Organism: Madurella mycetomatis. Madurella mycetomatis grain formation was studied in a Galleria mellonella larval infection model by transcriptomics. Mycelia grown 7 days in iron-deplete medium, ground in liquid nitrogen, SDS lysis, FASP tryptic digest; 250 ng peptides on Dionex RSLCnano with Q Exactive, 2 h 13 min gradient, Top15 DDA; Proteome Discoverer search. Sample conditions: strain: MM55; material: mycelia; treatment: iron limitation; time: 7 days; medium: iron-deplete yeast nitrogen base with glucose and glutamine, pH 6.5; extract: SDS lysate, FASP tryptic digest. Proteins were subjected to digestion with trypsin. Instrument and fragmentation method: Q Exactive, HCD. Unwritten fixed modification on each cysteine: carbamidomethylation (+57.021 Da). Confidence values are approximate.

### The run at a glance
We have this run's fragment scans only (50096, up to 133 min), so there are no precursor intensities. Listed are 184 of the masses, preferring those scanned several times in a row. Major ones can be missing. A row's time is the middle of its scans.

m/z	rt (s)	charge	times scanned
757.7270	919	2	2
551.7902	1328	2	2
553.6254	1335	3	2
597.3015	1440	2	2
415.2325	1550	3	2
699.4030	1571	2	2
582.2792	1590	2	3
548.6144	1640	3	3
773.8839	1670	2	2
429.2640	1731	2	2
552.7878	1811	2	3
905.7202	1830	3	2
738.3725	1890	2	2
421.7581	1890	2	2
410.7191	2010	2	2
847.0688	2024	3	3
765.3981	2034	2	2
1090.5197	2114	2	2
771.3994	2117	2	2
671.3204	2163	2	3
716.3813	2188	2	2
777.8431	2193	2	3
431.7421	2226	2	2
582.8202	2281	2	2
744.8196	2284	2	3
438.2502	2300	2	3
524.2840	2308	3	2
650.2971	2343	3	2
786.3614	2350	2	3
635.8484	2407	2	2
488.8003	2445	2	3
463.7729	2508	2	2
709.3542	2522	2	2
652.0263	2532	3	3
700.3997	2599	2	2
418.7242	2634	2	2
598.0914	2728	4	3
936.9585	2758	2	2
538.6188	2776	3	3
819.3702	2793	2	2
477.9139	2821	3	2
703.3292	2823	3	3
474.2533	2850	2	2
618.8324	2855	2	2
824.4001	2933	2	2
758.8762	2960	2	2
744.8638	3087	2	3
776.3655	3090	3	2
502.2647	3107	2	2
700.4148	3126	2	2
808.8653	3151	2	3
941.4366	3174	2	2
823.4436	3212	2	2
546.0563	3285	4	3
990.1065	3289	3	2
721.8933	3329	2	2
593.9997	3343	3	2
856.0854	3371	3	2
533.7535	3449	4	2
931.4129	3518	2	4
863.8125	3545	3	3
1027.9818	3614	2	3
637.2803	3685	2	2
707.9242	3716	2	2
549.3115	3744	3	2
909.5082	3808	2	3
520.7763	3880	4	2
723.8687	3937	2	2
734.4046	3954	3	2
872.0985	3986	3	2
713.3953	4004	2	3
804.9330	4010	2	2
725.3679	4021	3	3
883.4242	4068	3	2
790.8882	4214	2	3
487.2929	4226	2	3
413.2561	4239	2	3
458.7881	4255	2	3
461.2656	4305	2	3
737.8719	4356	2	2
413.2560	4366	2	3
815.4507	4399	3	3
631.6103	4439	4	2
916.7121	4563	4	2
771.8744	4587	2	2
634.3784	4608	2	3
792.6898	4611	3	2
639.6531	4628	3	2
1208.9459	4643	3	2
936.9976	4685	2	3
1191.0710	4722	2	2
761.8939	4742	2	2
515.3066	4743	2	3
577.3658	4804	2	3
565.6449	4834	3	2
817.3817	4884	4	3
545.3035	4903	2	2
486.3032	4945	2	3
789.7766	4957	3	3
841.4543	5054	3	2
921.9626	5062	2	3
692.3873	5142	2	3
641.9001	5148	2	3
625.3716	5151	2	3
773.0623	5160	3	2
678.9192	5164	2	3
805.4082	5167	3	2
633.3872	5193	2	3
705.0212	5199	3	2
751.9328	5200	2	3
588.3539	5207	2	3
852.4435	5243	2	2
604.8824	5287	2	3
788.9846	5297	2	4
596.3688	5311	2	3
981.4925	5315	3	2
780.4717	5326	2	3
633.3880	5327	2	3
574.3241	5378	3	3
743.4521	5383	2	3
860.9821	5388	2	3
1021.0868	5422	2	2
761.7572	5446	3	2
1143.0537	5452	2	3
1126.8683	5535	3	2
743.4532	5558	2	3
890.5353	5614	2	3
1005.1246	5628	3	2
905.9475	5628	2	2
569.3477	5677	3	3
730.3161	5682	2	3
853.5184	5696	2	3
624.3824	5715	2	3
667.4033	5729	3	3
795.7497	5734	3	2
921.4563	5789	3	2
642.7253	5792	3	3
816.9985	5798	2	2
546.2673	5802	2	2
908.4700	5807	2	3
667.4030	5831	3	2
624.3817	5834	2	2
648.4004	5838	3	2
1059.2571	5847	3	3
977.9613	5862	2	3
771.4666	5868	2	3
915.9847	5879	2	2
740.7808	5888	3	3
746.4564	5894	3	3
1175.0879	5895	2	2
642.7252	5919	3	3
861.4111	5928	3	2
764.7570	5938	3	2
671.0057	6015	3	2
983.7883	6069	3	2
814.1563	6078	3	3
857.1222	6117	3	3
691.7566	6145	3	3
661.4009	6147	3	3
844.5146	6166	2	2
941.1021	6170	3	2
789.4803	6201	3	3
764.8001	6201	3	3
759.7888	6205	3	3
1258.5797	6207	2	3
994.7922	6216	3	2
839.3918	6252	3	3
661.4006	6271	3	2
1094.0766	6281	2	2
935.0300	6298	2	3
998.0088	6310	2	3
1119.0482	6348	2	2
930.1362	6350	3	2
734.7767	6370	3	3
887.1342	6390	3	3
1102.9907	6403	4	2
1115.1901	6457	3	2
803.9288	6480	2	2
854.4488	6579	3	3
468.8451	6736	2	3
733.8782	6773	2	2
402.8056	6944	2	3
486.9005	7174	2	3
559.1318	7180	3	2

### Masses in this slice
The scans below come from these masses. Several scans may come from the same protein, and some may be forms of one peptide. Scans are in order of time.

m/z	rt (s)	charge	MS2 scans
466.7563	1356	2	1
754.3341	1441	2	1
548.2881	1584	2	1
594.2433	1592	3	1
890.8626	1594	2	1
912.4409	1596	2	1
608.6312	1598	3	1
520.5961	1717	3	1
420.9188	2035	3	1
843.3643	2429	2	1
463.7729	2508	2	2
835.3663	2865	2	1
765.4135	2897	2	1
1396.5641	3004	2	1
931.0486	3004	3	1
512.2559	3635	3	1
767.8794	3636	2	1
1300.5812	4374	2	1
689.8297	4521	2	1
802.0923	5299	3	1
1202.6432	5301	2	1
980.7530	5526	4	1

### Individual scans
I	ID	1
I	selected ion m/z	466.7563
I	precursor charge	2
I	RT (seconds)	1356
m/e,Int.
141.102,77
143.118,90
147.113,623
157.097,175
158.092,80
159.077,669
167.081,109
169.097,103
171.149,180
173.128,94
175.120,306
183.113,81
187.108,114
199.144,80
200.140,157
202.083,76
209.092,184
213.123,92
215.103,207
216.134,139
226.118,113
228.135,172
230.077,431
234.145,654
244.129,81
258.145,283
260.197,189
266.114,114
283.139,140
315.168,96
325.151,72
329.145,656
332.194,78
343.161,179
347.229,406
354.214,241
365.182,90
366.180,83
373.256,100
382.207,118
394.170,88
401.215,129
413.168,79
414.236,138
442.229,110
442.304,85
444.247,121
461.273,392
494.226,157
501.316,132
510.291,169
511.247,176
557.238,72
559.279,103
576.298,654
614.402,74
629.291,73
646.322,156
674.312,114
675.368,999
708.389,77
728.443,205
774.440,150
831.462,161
Proposed peptide: TGVVDNLSK
P(correct): 99%
Source protein: 1,3-beta-glucanosyltransferase (MMYC01_206132, A0A175W1J3)
Matched peaks: 147.113 (y1), 157.097 (int(GV)), 159.077 (b2), 171.149 (int(VV-28)), 187.108 (int(VD-28)), 199.144 (int(VV)), 200.140 (int(NL-28)), 202.083 (int(DN-28)), 215.103 (int(VD)), 216.134 (y2-18), 228.135 (int(NL)), 230.077 (int(DN)), 234.145 (y2), 258.145 (b3), 315.168 (int(NLS)), 329.145 (int(VDN)), 343.161 (int(DNL)), 347.229 (y3), 442.229 (int(VDNL)), 444.247 (y4-17), 461.273 (y4), 576.298 (y5), 675.368 (y6), 774.440 (y7), 831.462 (y8)

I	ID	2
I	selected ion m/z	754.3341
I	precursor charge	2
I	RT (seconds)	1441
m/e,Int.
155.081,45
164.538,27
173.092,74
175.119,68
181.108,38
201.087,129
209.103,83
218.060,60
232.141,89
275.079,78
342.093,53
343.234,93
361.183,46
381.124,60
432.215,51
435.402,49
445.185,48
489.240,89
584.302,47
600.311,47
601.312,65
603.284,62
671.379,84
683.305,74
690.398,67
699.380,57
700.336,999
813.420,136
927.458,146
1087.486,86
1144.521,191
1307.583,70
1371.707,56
Proposed peptide: AEYGCNLPNGAEGR
P(correct): 99%
Source protein: 1,3-beta-glucanosyltransferase (MMYC01_206132, A0A175W1J3)
Matched peaks: 173.092 (a2), 175.119 (y1), 201.087 (b2), 218.060 (int(GC)), 232.141 (y2), 275.079 (int(CN)), 361.183 (y3), 381.124 (int(YGC)), 432.215 (y4), 445.185 (int(GCNL)), 489.240 (y5), 603.284 (y6), 683.305 (y7-17), 700.336 (y7), 813.420 (y8), 927.458 (y9), 1087.486 (y10), 1144.521 (y11), 1307.583 (y12)

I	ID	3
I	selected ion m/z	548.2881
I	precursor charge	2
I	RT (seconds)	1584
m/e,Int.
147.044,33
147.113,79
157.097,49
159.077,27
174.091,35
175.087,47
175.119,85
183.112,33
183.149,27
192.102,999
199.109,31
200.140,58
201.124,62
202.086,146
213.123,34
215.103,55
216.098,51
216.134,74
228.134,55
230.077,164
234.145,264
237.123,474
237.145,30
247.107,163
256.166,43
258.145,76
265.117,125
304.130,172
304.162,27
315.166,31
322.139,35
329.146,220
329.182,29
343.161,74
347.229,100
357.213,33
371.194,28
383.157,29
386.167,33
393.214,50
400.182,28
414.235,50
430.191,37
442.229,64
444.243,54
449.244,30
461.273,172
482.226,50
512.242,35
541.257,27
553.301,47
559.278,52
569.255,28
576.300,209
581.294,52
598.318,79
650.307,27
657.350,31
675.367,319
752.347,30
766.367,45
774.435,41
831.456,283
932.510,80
Against scan 1, the neutral mass is about 163.06 Da heavier. Shared peaks include that scan's y1, y2, y3, y4, y5, y6, y7 and y8. Shifted by that mass: that scan's b2 to 322.139 (b3 here).
Proposed peptide: YTGVVDNLSK
P(correct): 99%
Source protein: 1,3-beta-glucanosyltransferase (MMYC01_206132, A0A175W1J3)
Matched peaks: 147.113 (y1), 157.097 (int(GV)), 159.077 (int(TG)), 183.112 (int(LS-18)), 200.140 (int(NL-28)), 201.124 (int(LS)), 215.103 (int(VD)), 216.134 (y2-18), 228.134 (int(NL)), 230.077 (int(DN)), 234.145 (y2), 237.123 (a2), 247.107 (b2-18), 256.166 (int(GVV)), 258.145 (int(TGV)), 265.117 (b2), 304.130 (b3-18), 315.166 (int(NLS)), 322.139 (b3), 329.146 (int(VDN)), 329.182 (y6-18(2+)), 343.161 (int(DNL)), 347.229 (y3), 357.213 (int(TGVV)), 371.194 (int(GVVD)), 430.191 (int(DNLS)), 442.229 (int(VDNL)), 444.243 (y4-17), 461.273 (y4), 559.278 (y5-17), 576.300 (y5), 657.350 (y6-18), 675.367 (y6), 774.435 (y7), 831.456 (y8), 932.510 (y9)

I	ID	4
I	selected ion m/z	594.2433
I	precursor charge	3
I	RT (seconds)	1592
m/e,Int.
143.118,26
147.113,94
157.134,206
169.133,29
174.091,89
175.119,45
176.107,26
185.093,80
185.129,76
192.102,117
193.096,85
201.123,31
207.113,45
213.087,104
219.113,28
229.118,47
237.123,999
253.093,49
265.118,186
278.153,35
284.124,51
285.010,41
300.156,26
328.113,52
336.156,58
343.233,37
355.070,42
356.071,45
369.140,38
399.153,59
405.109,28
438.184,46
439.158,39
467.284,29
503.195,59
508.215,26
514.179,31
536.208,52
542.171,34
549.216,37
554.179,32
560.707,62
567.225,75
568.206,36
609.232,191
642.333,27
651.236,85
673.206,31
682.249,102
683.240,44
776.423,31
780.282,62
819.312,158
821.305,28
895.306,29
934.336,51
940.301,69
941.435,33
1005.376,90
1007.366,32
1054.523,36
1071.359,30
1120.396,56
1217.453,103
Proposed peptide: TYAIDPDADHDECMK
P(correct): 99%
Source protein: 1,3-beta-glucanosyltransferase (MMYC01_206132, A0A175W1J3)
Matched peaks: 147.113 (y1), 157.134 (int(AI-28)), 185.093 (int(DP-28)), 185.129 (int(AI)), 201.123 (int(ID-28)), 213.087 (int(DP)), 229.118 (int(ID)), 237.123 (a2), 253.093 (int(DH)), 265.118 (b2), 278.153 (y2), 284.124 (int(PDA)), 300.156 (int(AID)), 328.113 (int(DPD)), 336.156 (b3), 399.153 (int(DPDA)), 405.109 (int(DEC)), 438.184 (y3), 439.158 (int(DADH)), 503.195 (y8(2+)), 536.208 (int(PDADH)), 549.216 (y4-18), 560.707 (y9(2+)), 567.225 (y4), 609.232 (y10(2+)), 651.236 (int(PDADHD)), 682.249 (y5), 819.312 (y6), 934.336 (y7), 1005.376 (y8), 1120.396 (y9), 1217.453 (y10)

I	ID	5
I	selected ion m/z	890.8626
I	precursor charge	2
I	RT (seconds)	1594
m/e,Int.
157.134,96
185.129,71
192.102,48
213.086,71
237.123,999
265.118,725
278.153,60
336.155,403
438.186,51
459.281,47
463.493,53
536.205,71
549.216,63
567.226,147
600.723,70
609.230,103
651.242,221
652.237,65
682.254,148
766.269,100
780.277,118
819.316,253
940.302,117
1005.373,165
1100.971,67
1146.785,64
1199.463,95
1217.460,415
The same neutral mass as scan 4, in a different charge state and at about the same time. The peaks in common include that scan's y2, y3, y4, y5, y6, y8, y10 and y10(2+).
Proposed peptide: TYAIDPDADHDECMK
P(correct): 99%
Source protein: 1,3-beta-glucanosyltransferase (MMYC01_206132, A0A175W1J3)
Matched peaks: 157.134 (int(AI-28)), 185.129 (int(AI)), 213.086 (int(DP)), 237.123 (a2), 265.118 (b2), 278.153 (y2), 336.155 (b3), 438.186 (y3), 549.216 (y4-18), 567.226 (y4), 600.723 (y10-17(2+)), 609.230 (y10(2+)), 682.254 (y5), 819.316 (y6), 1005.373 (y8), 1217.460 (y10)

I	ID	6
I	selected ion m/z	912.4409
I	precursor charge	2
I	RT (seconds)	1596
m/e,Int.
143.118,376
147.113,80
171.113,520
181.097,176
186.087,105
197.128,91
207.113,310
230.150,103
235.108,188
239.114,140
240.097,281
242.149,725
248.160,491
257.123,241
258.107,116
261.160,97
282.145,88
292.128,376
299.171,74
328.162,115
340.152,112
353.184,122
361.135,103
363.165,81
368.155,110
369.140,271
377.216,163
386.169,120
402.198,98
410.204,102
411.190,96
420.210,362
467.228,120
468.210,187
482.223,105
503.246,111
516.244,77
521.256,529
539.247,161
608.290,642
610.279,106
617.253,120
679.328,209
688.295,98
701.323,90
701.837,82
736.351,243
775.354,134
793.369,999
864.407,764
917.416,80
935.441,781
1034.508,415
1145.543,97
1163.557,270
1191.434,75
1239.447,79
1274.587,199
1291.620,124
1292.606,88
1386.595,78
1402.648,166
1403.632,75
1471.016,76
Proposed peptide: GIAYQQEVAAGGASTGDTK
P(correct): 99%
Source protein: 1,3-beta-glucanosyltransferase (MMYC01_206132, A0A175W1J3)
Matched peaks: 143.118 (a2), 147.113 (y1), 171.113 (b2), 186.087 (int(AGG)), 207.113 (int(AY-28)), 230.150 (y2-18), 235.108 (int(AY)), 240.097 (int(QE-18)), 242.149 (b3), 248.160 (y2), 257.123 (int(QQ)), 258.107 (int(QE)), 292.128 (int(YQ)), 299.171 (int(VAAG)), 361.135 (int(STGD)), 363.165 (int(AYQ)), 368.155 (int(QQE-18)), 386.169 (int(QQE)), 402.198 (y4-18), 420.210 (y4), 503.246 (y5-18), 516.244 (b5-17), 521.256 (y5), 608.290 (y6), 679.328 (y7), 736.351 (y8), 775.354 (y9-18), 793.369 (y9), 864.407 (y10), 935.441 (y11), 1034.508 (y12), 1145.543 (b12), 1163.557 (y13), 1274.587 (y14-17), 1291.620 (y14), 1402.648 (y15-17)

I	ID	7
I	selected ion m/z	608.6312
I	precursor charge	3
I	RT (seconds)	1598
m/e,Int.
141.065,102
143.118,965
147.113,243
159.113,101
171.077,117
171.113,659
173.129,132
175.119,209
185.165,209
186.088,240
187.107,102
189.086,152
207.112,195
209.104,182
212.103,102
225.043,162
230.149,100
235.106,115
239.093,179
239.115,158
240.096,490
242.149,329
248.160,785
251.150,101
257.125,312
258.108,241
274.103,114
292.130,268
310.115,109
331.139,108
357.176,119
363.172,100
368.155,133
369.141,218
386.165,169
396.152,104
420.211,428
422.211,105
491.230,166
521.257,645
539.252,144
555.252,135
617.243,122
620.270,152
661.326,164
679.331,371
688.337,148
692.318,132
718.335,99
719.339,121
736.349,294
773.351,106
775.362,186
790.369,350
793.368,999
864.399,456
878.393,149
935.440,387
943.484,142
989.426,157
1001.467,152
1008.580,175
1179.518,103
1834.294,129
Same neutral mass as scan 6, at another charge and at about the same time. Recurring here: that scan's y2, y4, y5, y7, y8, y9, y10 and y11.
Proposed peptide: GIAYQQEVAAGGASTGDTK
P(correct): 99%
Source protein: 1,3-beta-glucanosyltransferase (MMYC01_206132, A0A175W1J3)
Matched peaks: 143.118 (a2), 147.113 (y1), 171.077 (int(ST-18)), 171.113 (b2), 186.088 (int(AGG)), 189.086 (int(ST)), 207.112 (int(AY-28)), 230.149 (y2-18), 235.106 (int(AY)), 240.096 (int(QE-18)), 242.149 (b3), 248.160 (y2), 257.125 (int(QQ)), 258.108 (int(QE)), 274.103 (int(TGD)), 292.130 (int(YQ)), 357.176 (int(QEV)), 368.155 (int(QQE-18)), 386.165 (int(QQE)), 420.211 (y4), 521.257 (y5), 661.326 (b6), 679.331 (y7), 718.335 (y8-18), 736.349 (y8), 773.351 (b7-17), 775.362 (y9-18), 790.369 (b7), 793.368 (y9), 864.399 (y10), 935.440 (y11)

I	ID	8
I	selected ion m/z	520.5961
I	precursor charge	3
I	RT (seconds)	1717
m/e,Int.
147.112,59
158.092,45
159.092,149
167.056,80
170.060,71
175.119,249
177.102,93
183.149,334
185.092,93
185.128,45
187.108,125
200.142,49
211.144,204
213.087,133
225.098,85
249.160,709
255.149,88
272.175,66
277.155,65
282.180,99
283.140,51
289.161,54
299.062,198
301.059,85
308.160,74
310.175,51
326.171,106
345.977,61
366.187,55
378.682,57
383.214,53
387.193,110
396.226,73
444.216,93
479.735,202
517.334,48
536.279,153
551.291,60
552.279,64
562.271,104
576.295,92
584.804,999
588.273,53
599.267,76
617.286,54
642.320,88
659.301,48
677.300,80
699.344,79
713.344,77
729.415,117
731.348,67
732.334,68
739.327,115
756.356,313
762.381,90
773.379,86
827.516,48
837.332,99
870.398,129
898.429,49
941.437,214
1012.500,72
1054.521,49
Proposed peptide: YIDPLANPANCRR
P(correct): 99%
Source protein: 1,3-beta-glucanosyltransferase (MMYC01_206132, A0A175W1J3)
Matched peaks: 158.092 (y1-17), 175.119 (y1), 183.149 (int(PL-28)), 185.092 (int(DP-28)), 185.128 (int(LA)), 211.144 (int(PL)), 213.087 (int(DP)), 249.160 (a2), 277.155 (b2), 282.180 (int(PLA)), 283.140 (int(ANP)), 326.171 (int(IDP)), 378.682 (y6-17(2+)), 387.193 (y6(2+)), 396.226 (int(PLAN)), 444.216 (y7(2+)), 479.735 (y8(2+)), 536.279 (y9(2+)), 576.295 (y10-17(2+)), 584.804 (y10(2+)), 588.273 (y4-17), 642.320 (y11(2+)), 659.301 (y5-17), 756.356 (y6-17), 773.379 (y6), 870.398 (y7-17), 941.437 (y8-17), 1054.521 (y9-17)

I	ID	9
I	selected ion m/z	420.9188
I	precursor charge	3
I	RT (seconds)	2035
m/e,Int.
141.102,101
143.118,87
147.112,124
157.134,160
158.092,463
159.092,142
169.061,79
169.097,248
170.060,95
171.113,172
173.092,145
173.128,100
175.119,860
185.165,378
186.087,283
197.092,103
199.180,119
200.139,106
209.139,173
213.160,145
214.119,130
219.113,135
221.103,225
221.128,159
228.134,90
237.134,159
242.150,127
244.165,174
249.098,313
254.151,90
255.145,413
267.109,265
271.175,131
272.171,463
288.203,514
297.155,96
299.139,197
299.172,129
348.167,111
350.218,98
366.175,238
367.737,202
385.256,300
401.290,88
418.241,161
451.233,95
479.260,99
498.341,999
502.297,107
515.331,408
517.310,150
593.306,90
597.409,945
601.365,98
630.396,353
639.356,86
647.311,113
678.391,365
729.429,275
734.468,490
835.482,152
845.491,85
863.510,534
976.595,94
Proposed peptide: IQHVDAVLLPR
P(correct): 99%
Source protein: Uncharacterized protein (MMYC01_210572, A0A175VPH2)
Matched peaks: 158.092 (y1-17), 175.119 (y1), 242.150 (b2), 255.145 (y2-17), 272.171 (y2), 297.155 (b5(2+)), 385.256 (y3), 498.341 (y4), 593.306 (b5), 597.409 (y5), 647.311 (b6-17)

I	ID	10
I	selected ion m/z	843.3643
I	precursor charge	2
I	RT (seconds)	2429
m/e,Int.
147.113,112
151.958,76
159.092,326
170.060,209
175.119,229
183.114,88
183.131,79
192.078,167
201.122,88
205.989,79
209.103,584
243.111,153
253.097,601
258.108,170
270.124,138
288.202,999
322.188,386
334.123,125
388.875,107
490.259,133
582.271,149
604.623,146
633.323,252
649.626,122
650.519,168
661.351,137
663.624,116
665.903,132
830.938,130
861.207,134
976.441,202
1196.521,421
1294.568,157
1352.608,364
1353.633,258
Proposed peptide: WM(ox)GVGYAANDDSDIR
P(correct): 90%
Source protein: 1,3-beta-glucanosyltransferase (MMYC01_206132, A0A175W1J3)
Matched peaks: 159.092 (immonium W), 175.119 (y1), 270.124 (b2-64), 288.202 (y2), 334.123 (b2), 490.259 (y4), 976.441 (y9), 1196.521 (y11), 1352.608 (y13)

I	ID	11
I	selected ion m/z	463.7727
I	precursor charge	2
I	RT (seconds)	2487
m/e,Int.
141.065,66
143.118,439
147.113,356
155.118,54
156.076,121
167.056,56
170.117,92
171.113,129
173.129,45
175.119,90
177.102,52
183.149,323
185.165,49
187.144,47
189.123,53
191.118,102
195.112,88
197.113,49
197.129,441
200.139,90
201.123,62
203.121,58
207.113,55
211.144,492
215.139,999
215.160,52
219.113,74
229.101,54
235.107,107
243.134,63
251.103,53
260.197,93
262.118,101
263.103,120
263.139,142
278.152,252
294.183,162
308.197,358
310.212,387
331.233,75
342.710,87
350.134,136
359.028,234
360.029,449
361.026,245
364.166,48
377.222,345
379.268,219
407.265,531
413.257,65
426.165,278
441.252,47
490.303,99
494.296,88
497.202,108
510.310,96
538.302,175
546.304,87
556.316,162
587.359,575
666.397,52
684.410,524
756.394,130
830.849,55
Proposed peptide: ELPPIVMK
P(correct): 99%
Source protein: 1,3-beta-glucanosyltransferase (MMYC01_206132, A0A175W1J3)
Matched peaks: 147.113 (y1), 215.139 (a2), 243.134 (b2), 278.152 (y2), 294.183 (y5(2+)), 308.197 (int(LPP)), 310.212 (int(PIV)), 342.710 (y6(2+)), 377.222 (y3), 407.265 (int(PPIV)), 441.252 (int(PIVM)), 490.303 (y4), 538.302 (int(PPIVM)), 587.359 (y5), 684.410 (y6)

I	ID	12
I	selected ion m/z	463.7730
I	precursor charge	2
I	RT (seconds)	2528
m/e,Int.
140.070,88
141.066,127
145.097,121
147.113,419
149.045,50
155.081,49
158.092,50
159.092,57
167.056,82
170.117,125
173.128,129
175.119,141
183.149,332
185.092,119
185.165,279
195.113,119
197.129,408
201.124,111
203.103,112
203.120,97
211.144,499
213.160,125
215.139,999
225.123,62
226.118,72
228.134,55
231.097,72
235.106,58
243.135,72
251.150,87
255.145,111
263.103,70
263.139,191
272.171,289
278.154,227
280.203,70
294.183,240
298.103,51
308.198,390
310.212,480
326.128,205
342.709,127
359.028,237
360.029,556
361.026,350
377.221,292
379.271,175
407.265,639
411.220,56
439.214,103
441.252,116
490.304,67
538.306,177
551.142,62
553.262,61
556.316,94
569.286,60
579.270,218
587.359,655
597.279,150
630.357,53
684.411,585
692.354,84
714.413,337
Same precursor as scan 11. Shared peaks include scan 11's y1, y2, y3, y4, y5, y5(2+), y6 and y6(2+).
Proposed peptide: ELPPIVMK
P(correct): 99%
Source protein: 1,3-beta-glucanosyltransferase (MMYC01_206132, A0A175W1J3)
Matched peaks: 147.113 (y1), 215.139 (a2), 225.123 (b2-18), 243.135 (b2), 278.154 (y2), 294.183 (y5(2+)), 308.198 (int(LPP)), 310.212 (int(PIV)), 342.709 (y6(2+)), 377.221 (y3), 407.265 (int(PPIV)), 441.252 (int(PIVM)), 490.304 (y4), 538.306 (int(PPIVM)), 587.359 (y5), 684.411 (y6)

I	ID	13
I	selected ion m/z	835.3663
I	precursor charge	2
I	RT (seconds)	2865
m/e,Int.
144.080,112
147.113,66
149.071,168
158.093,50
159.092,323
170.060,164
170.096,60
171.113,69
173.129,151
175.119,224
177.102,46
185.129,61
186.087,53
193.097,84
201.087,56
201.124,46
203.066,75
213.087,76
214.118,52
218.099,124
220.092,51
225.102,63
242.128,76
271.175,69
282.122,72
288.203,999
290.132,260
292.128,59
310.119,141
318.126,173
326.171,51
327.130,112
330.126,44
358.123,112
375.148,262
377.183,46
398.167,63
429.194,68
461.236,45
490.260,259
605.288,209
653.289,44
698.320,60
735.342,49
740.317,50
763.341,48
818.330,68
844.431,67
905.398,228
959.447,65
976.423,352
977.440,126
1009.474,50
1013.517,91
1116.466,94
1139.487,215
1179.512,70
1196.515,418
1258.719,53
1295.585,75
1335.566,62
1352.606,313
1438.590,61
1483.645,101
Compared with scan 10, this peptide measures about 16.00 Da lighter. Shared peaks include that scan's y1, y2, y4, y9, y11 and y13. Moved by the same mass: that scan's b2 to 318.126.
Proposed peptide: WMGVGYAANDDSDIR
P(correct): 99%
Source protein: 1,3-beta-glucanosyltransferase (MMYC01_206132, A0A175W1J3)
Matched peaks: 158.093 (y1-17), 159.092 (immonium W), 175.119 (y1), 186.087 (int(AN)), 203.066 (int(DS)), 214.118 (int(GVG)), 271.175 (y2-17), 288.203 (y2), 290.132 (a2), 292.128 (int(GYA)), 318.126 (b2), 375.148 (b3), 377.183 (int(GVGY)), 490.260 (y4), 605.288 (y5), 905.398 (y8), 976.423 (y9), 1139.487 (y10), 1196.515 (y11), 1295.585 (y12), 1352.606 (y13), 1483.645 (y14)

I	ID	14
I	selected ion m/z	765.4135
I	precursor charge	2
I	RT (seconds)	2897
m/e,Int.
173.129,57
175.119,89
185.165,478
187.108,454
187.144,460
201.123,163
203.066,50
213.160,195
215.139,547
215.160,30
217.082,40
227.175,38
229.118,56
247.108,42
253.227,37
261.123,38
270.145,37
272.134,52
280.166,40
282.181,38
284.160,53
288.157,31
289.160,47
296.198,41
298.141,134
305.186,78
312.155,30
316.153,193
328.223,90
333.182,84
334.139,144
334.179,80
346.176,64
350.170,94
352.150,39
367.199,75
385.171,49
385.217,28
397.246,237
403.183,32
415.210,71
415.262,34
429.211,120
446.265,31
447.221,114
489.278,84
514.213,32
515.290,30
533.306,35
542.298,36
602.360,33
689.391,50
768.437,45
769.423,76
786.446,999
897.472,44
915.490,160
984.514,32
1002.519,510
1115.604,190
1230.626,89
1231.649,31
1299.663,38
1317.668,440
Proposed peptide: VISDLSEPSLSINR
P(correct): 99%
Source protein: 1,3-beta-glucanosyltransferase (MMYC01_206132, A0A175W1J3)
Matched peaks: 173.129 (int(IS-28)), 175.119 (y1), 185.165 (a2), 201.123 (int(IS)), 203.066 (int(SD)), 213.160 (b2), 217.082 (int(SE)), 229.118 (int(DL)), 270.145 (int(SLS-18)), 272.134 (y2-17), 282.181 (b3-18), 288.157 (int(SLS)), 289.160 (y2), 385.217 (y3-17), 403.183 (int(SDLS)), 489.278 (y4), 602.360 (y5), 689.391 (y6), 768.437 (y7-18), 769.423 (y7-17), 786.446 (y7), 897.472 (y8-18), 915.490 (y8), 984.514 (y9-18), 1002.519 (y9), 1115.604 (y10), 1230.626 (y11), 1299.663 (y12-18), 1317.668 (y12)

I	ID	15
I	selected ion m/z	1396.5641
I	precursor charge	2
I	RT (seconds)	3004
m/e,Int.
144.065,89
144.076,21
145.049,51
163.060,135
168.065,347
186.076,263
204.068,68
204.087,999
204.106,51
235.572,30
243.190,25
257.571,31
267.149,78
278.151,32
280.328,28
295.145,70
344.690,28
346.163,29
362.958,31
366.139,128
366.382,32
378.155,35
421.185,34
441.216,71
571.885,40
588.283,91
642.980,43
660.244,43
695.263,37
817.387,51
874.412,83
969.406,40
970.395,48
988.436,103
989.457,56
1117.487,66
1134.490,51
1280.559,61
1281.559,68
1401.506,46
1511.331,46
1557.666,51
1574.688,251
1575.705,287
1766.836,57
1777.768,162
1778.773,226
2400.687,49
Proposed peptide: FFYEN(HexNAc2Hex5)GTQFYMK via the M+1 peak
P(correct): 90%
Source protein: 1,3-beta-glucanosyltransferase (MMYC01_206132, A0A175W1J3)
Matched peaks: 144.065 (oxonium HexNAc fragment), 168.065 (oxonium HexNAc-2H2O), 186.076 (oxonium HexNAc-H2O), 204.087 (oxonium HexNAc), 267.149 (a2), 278.151 (y2), 295.145 (b2), 366.139 (oxonium HexHexNAc), 441.216 (y3), 588.283 (y4), 817.387 (y6), 874.412 (y7), 969.406 (b8-18), 970.395 (b8-17), 1117.487 (y9), 1134.490 (b9), 1280.559 (y10), 1281.559 (y10 M+1), 1574.688 (Y0), 1575.705 (Y0 M+1), 1777.768 (Y1), 1778.773 (Y1 M+1)

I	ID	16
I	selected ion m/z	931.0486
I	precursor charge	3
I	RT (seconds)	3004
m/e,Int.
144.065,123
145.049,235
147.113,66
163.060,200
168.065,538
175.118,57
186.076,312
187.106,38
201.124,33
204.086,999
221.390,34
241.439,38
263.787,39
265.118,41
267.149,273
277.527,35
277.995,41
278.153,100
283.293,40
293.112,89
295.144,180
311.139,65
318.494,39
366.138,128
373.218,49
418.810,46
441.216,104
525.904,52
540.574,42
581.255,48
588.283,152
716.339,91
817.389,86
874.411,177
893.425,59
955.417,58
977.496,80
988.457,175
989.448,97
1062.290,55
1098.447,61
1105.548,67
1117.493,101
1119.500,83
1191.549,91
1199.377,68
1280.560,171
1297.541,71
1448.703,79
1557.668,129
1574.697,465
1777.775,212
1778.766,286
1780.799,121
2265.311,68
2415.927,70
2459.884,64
Proposed peptide: FFYEN(HexNAc2Hex5)GTQFYMK
P(correct): 90%
Source protein: 1,3-beta-glucanosyltransferase (MMYC01_206132, A0A175W1J3)
Matched peaks: 144.065 (oxonium HexNAc fragment), 147.113 (y1), 168.065 (oxonium HexNAc-2H2O), 186.076 (oxonium HexNAc-H2O), 204.086 (oxonium HexNAc), 265.118 (int(YE-28)), 267.149 (a2), 278.153 (y2), 293.112 (int(YE)), 295.144 (b2), 311.139 (int(FY)), 366.138 (oxonium HexHexNAc), 441.216 (y3), 588.283 (y4), 716.339 (y5), 817.389 (y6), 874.411 (y7), 988.457 (y8), 1117.493 (y9), 1280.560 (y10), 1297.541 (b10), 1574.697 (Y0), 1777.775 (Y1), 1778.766 (Y1 M+1)

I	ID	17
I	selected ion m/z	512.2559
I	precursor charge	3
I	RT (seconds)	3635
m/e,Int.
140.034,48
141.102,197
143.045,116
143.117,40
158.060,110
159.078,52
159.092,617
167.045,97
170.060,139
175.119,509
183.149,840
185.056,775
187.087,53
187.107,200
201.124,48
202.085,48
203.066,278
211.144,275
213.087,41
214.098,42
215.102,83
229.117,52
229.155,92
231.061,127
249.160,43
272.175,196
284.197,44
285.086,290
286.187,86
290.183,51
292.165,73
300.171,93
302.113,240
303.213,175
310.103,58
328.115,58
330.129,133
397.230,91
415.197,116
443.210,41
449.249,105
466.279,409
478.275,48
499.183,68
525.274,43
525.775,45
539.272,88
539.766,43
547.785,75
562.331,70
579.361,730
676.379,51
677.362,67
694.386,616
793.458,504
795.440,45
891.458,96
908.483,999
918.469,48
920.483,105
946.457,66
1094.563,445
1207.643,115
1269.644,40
Proposed peptide: DDPLWDVDLYKR
P(correct): 99%
Source protein: 1,3-beta-glucanosyltransferase (MMYC01_206132, A0A175W1J3)
Matched peaks: 159.092 (immonium W), 175.119 (y1), 183.149 (int(PL-28)), 187.107 (int(DV-28)), 201.124 (int(DL-28)), 203.066 (a2), 211.144 (int(PL)), 213.087 (int(DP)), 215.102 (int(DV)), 229.117 (int(DL)), 231.061 (b2), 272.175 (int(LW-28)), 286.187 (y2-17), 290.183 (y4(2+)), 292.165 (int(YK)), 300.171 (int(LW)), 302.113 (int(WD)), 303.213 (y2), 310.103 (b3-18), 328.115 (b3), 330.129 (int(DVD)), 397.230 (y6(2+)), 415.197 (int(LWD)), 443.210 (int(DVDL)), 449.249 (y3-17), 466.279 (y3), 539.272 (y8-17(2+)), 547.785 (y8(2+)), 562.331 (y4-17), 579.361 (y4), 676.379 (y5-18), 677.362 (y5-17), 694.386 (y5), 793.458 (y6), 891.458 (y7-17), 908.483 (y7), 1094.563 (y8), 1207.643 (y9)

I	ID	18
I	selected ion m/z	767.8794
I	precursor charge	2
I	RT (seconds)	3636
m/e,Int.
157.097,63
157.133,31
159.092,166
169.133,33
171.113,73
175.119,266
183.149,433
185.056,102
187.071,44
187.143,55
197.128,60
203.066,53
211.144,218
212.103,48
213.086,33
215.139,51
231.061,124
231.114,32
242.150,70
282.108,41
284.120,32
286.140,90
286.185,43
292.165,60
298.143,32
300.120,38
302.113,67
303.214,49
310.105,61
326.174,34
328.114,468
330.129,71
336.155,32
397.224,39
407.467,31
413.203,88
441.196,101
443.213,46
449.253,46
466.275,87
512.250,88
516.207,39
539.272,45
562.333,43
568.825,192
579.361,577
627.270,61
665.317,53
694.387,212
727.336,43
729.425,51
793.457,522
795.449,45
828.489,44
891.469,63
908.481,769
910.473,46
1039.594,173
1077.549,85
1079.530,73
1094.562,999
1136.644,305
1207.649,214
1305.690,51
Same neutral mass as scan 17, in a different charge state and at about the same time. The peaks in common include that scan's y2, y3, y4, y5, y6, y7, y8 and y9.
Proposed peptide: DDPLWDVDLYKR
P(correct): 99%
Source protein: 1,3-beta-glucanosyltransferase (MMYC01_206132, A0A175W1J3)
Matched peaks: 159.092 (immonium W), 175.119 (y1), 183.149 (int(PL-28)), 203.066 (a2), 211.144 (int(PL)), 213.086 (int(DP)), 231.061 (b2), 286.185 (y2-17), 292.165 (int(YK)), 300.120 (a3), 302.113 (int(WD)), 303.214 (y2), 310.105 (b3-18), 328.114 (b3), 330.129 (int(DVD)), 397.224 (int(PLW)), 413.203 (a4), 441.196 (b4), 443.213 (int(DVDL)), 449.253 (y3-17), 466.275 (y3), 512.250 (int(DPLW)), 516.207 (int(WDVD)), 539.272 (y8-17(2+)), 562.333 (y4-17), 579.361 (y4), 694.387 (y5), 793.457 (y6), 908.481 (y7), 1094.562 (y8), 1207.649 (y9)
Another precursor seems to contribute: VGELPPNVQEIIAR, charge 2, m/z 767.94; its peaks: 157.097 (b2), 286.140 (b3), 729.425 (y6), 828.489 (y7), 1039.594 (y9), 1136.644 (y10)

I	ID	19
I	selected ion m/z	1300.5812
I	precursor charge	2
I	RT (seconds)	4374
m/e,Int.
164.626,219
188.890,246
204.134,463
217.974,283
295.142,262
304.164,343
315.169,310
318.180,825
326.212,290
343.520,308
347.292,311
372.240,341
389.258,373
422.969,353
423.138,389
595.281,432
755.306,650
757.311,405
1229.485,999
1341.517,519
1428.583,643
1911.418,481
Proposed peptide: LGFVLDAYYQAQGGDSSACDFEGK via the M+2 peak
P(correct): 90%
Source protein: 1,3-beta-glucanosyltransferase (MMYC01_206132, A0A175W1J3)
Matched peaks: 204.134 (y2), 315.169 (y3-18), 318.180 (b3), 423.138 (int(CDF)), 595.281 (y5), 755.306 (y6), 1229.485 (y12), 1428.583 (y14)

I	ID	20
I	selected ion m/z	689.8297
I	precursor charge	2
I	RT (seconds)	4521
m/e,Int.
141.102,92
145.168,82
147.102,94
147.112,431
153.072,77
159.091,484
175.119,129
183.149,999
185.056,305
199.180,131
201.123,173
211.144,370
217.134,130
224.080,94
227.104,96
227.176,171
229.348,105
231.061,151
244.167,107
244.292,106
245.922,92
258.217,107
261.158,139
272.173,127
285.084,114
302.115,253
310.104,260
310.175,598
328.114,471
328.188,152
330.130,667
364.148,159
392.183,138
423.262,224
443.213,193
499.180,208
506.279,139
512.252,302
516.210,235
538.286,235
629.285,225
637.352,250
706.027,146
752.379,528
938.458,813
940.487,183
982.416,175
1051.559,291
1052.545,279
Relative to scan 18, the neutral mass is about 156.10 Da lighter. Shared peaks include that scan's b2 and b3. Moved by the same mass: that scan's y2 to 147.112 (y1 here), y3 to 310.175 (y2 here), y4 to 423.262 (y3 here), y5 to 538.286 (y4 here), y6 to 637.352 (y5 here).
Proposed peptide: DDPLWDVDLYK
P(correct): 99%
Source protein: 1,3-beta-glucanosyltransferase (MMYC01_206132, A0A175W1J3)
Matched peaks: 147.112 (y1), 159.091 (immonium W), 231.061 (b2), 310.104 (b3-18), 310.175 (y2), 328.114 (b3), 328.188 (int(VDL)), 330.130 (int(DVD)), 392.183 (int(DLY)), 423.262 (y3), 443.213 (int(DVDL)), 512.252 (int(DPLW)), 516.210 (int(WDVD)), 538.286 (y4), 637.352 (y5), 752.379 (y6), 938.458 (y7)

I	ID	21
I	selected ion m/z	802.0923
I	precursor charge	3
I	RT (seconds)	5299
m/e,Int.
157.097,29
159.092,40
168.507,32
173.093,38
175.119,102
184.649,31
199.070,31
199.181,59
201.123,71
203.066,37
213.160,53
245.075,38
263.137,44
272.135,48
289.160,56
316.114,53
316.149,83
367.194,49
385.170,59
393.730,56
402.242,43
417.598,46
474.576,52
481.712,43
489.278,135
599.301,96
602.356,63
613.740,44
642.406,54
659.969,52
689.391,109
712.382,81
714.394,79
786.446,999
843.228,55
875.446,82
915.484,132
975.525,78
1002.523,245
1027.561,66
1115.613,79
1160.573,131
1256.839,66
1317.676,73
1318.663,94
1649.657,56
Relative to scan 14, the neutral mass is about 874.44 Da heavier. The peaks in common include scan 14's y4, y5, y6, y7, y8, y9, y10 and y12.
Proposed peptide: LLDEAGIYVISDLSEPSLSINR
P(correct): 99%
Source protein: 1,3-beta-glucanosyltransferase (MMYC01_206132, A0A175W1J3)
Matched peaks: 175.119 (y1), 199.181 (a2), 201.123 (int(IS)), 203.066 (int(SD)), 213.160 (int(VI)), 245.075 (int(DE)), 263.137 (int(YV)), 272.135 (y2-17), 289.160 (y2), 316.114 (int(DEA)), 316.149 (int(ISD)), 393.730 (y7(2+)), 402.242 (y3), 489.278 (y4), 599.301 (b6), 602.356 (y5), 689.391 (y6), 712.382 (b7), 786.446 (y7), 875.446 (b8), 915.484 (y8), 1002.523 (y9), 1115.613 (y10), 1317.676 (y12)

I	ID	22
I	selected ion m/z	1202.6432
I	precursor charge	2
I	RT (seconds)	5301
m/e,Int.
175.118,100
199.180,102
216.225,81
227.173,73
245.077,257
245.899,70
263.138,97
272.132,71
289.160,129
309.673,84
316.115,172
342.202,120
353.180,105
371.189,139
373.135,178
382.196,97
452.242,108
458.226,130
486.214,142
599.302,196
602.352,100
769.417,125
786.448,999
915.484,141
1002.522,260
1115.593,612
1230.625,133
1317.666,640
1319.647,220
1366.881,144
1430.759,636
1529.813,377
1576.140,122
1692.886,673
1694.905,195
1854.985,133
Same neutral mass as scan 21, at another charge and at about the same time. Shared peaks include that scan's y1, y2, y5, y7, y8, y9, y10 and y12.
Proposed peptide: LLDEAGIYVISDLSEPSLSINR
P(correct): 90%
Source protein: 1,3-beta-glucanosyltransferase (MMYC01_206132, A0A175W1J3)
Matched peaks: 175.118 (y1), 199.180 (a2), 227.173 (b2), 245.077 (int(DE)), 263.138 (int(YV)), 272.132 (y2-17), 289.160 (y2), 316.115 (int(DEA)), 342.202 (b3), 371.189 (int(EAGI)), 373.135 (int(DEAG)), 599.302 (b6), 602.352 (y5), 769.417 (y7-17), 786.448 (y7), 915.484 (y8), 1002.522 (y9), 1115.593 (y10), 1230.625 (y11), 1317.666 (y12), 1430.759 (y13), 1529.813 (y14), 1692.886 (y15)

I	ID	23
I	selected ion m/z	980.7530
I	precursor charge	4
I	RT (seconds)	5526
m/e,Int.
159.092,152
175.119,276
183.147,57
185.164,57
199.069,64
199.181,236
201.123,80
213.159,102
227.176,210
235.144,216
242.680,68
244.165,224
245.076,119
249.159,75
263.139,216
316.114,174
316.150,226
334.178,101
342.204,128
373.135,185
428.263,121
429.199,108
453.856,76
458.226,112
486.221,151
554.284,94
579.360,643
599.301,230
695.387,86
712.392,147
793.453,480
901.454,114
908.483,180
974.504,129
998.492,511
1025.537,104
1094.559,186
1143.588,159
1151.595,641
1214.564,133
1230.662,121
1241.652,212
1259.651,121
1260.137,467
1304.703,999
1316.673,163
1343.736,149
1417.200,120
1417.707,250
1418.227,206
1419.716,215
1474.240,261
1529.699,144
Compared with scan 22, this peptide measures about 1515.71 Da heavier. Shared peaks include that scan's b2, b3, b6 and y1.
Proposed peptide: LLDEAGIYVISDLSEPSLSINRDDPLWDVDLYKR
P(correct): 90%
Source protein: 1,3-beta-glucanosyltransferase (MMYC01_206132, A0A175W1J3)
Matched peaks: 159.092 (immonium W), 175.119 (y1), 185.164 (int(VI-28)), 199.181 (a2), 201.123 (int(IS)), 213.159 (int(VI)), 227.176 (b2), 235.144 (int(YV-28)), 245.076 (int(DE)), 263.139 (int(YV)), 316.114 (int(DEA)), 316.150 (int(ISD)), 334.178 (int(GIY)), 342.204 (b3), 373.135 (int(DEAG)), 429.199 (int(LDEA)), 579.360 (y4), 599.301 (b6), 712.392 (b7), 793.453 (y6), 908.483 (y7), 974.504 (b9), 1094.559 (y8), 1151.595 (y19(2+)), 1304.703 (y10), 1417.200 (y24(2+)), 1417.707 (y24(2+) M+1), 1419.716 (y11)

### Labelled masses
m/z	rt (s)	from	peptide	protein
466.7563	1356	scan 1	TGVVDNLSK	1,3-beta-glucanosyltransferase (A0A175W1J3)
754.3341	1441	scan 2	AEYGCNLPNGAEGR	1,3-beta-glucanosyltransferase (A0A175W1J3)
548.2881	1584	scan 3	YTGVVDNLSK	1,3-beta-glucanosyltransferase (A0A175W1J3)
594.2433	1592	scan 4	TYAIDPDADHDECMK	1,3-beta-glucanosyltransferase (A0A175W1J3)
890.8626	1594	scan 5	TYAIDPDADHDECMK	1,3-beta-glucanosyltransferase (A0A175W1J3)
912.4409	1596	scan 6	GIAYQQEVAAGGASTGDTK	1,3-beta-glucanosyltransferase (A0A175W1J3)
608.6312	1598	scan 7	GIAYQQEVAAGGASTGDTK	1,3-beta-glucanosyltransferase (A0A175W1J3)
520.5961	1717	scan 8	YIDPLANPANCRR	1,3-beta-glucanosyltransferase (A0A175W1J3)
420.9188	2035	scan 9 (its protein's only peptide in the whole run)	IQHVDAVLLPR	Uncharacterized protein (A0A175VPH2) (rests on one peptide)
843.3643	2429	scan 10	WM(ox)GVGYAANDDSDIR	1,3-beta-glucanosyltransferase (A0A175W1J3)
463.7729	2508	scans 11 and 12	ELPPIVMK	1,3-beta-glucanosyltransferase (A0A175W1J3)
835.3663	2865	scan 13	WMGVGYAANDDSDIR	1,3-beta-glucanosyltransferase (A0A175W1J3)
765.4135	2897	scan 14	VISDLSEPSLSINR	1,3-beta-glucanosyltransferase (A0A175W1J3)
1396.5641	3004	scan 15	FFYEN(HexNAc2Hex5)GTQFYMK via the M+1 peak	1,3-beta-glucanosyltransferase (A0A175W1J3)
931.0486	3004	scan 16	FFYEN(HexNAc2Hex5)GTQFYMK	1,3-beta-glucanosyltransferase (A0A175W1J3)
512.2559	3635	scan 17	DDPLWDVDLYKR	1,3-beta-glucanosyltransferase (A0A175W1J3)
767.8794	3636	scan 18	DDPLWDVDLYKR	1,3-beta-glucanosyltransferase (A0A175W1J3)
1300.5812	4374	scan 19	LGFVLDAYYQAQGGDSSACDFEGK via the M+2 peak	1,3-beta-glucanosyltransferase (A0A175W1J3)
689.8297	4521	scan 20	DDPLWDVDLYK	1,3-beta-glucanosyltransferase (A0A175W1J3)
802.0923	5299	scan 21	LLDEAGIYVISDLSEPSLSINR	1,3-beta-glucanosyltransferase (A0A175W1J3)
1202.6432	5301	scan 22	LLDEAGIYVISDLSEPSLSINR	1,3-beta-glucanosyltransferase (A0A175W1J3)
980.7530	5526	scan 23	LLDEAGIYVISDLSEPSLSINRDDPLWDVDLYKR	1,3-beta-glucanosyltransferase (A0A175W1J3)

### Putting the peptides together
- Scans 1, 2, 3, 4, 5, 6, 7, 8, 10, 11, 12, 13, 14, 15, 16, 17, 18, 19, 20, 21, 22 and 23: 15 peptides of 1,3-beta-glucanosyltransferase (MMYC01_206132, A0A175W1J3). These scans cover residues 21-28, 32-75, 90-148, 192-206, 260-273 and 432-455 of its 541 residues.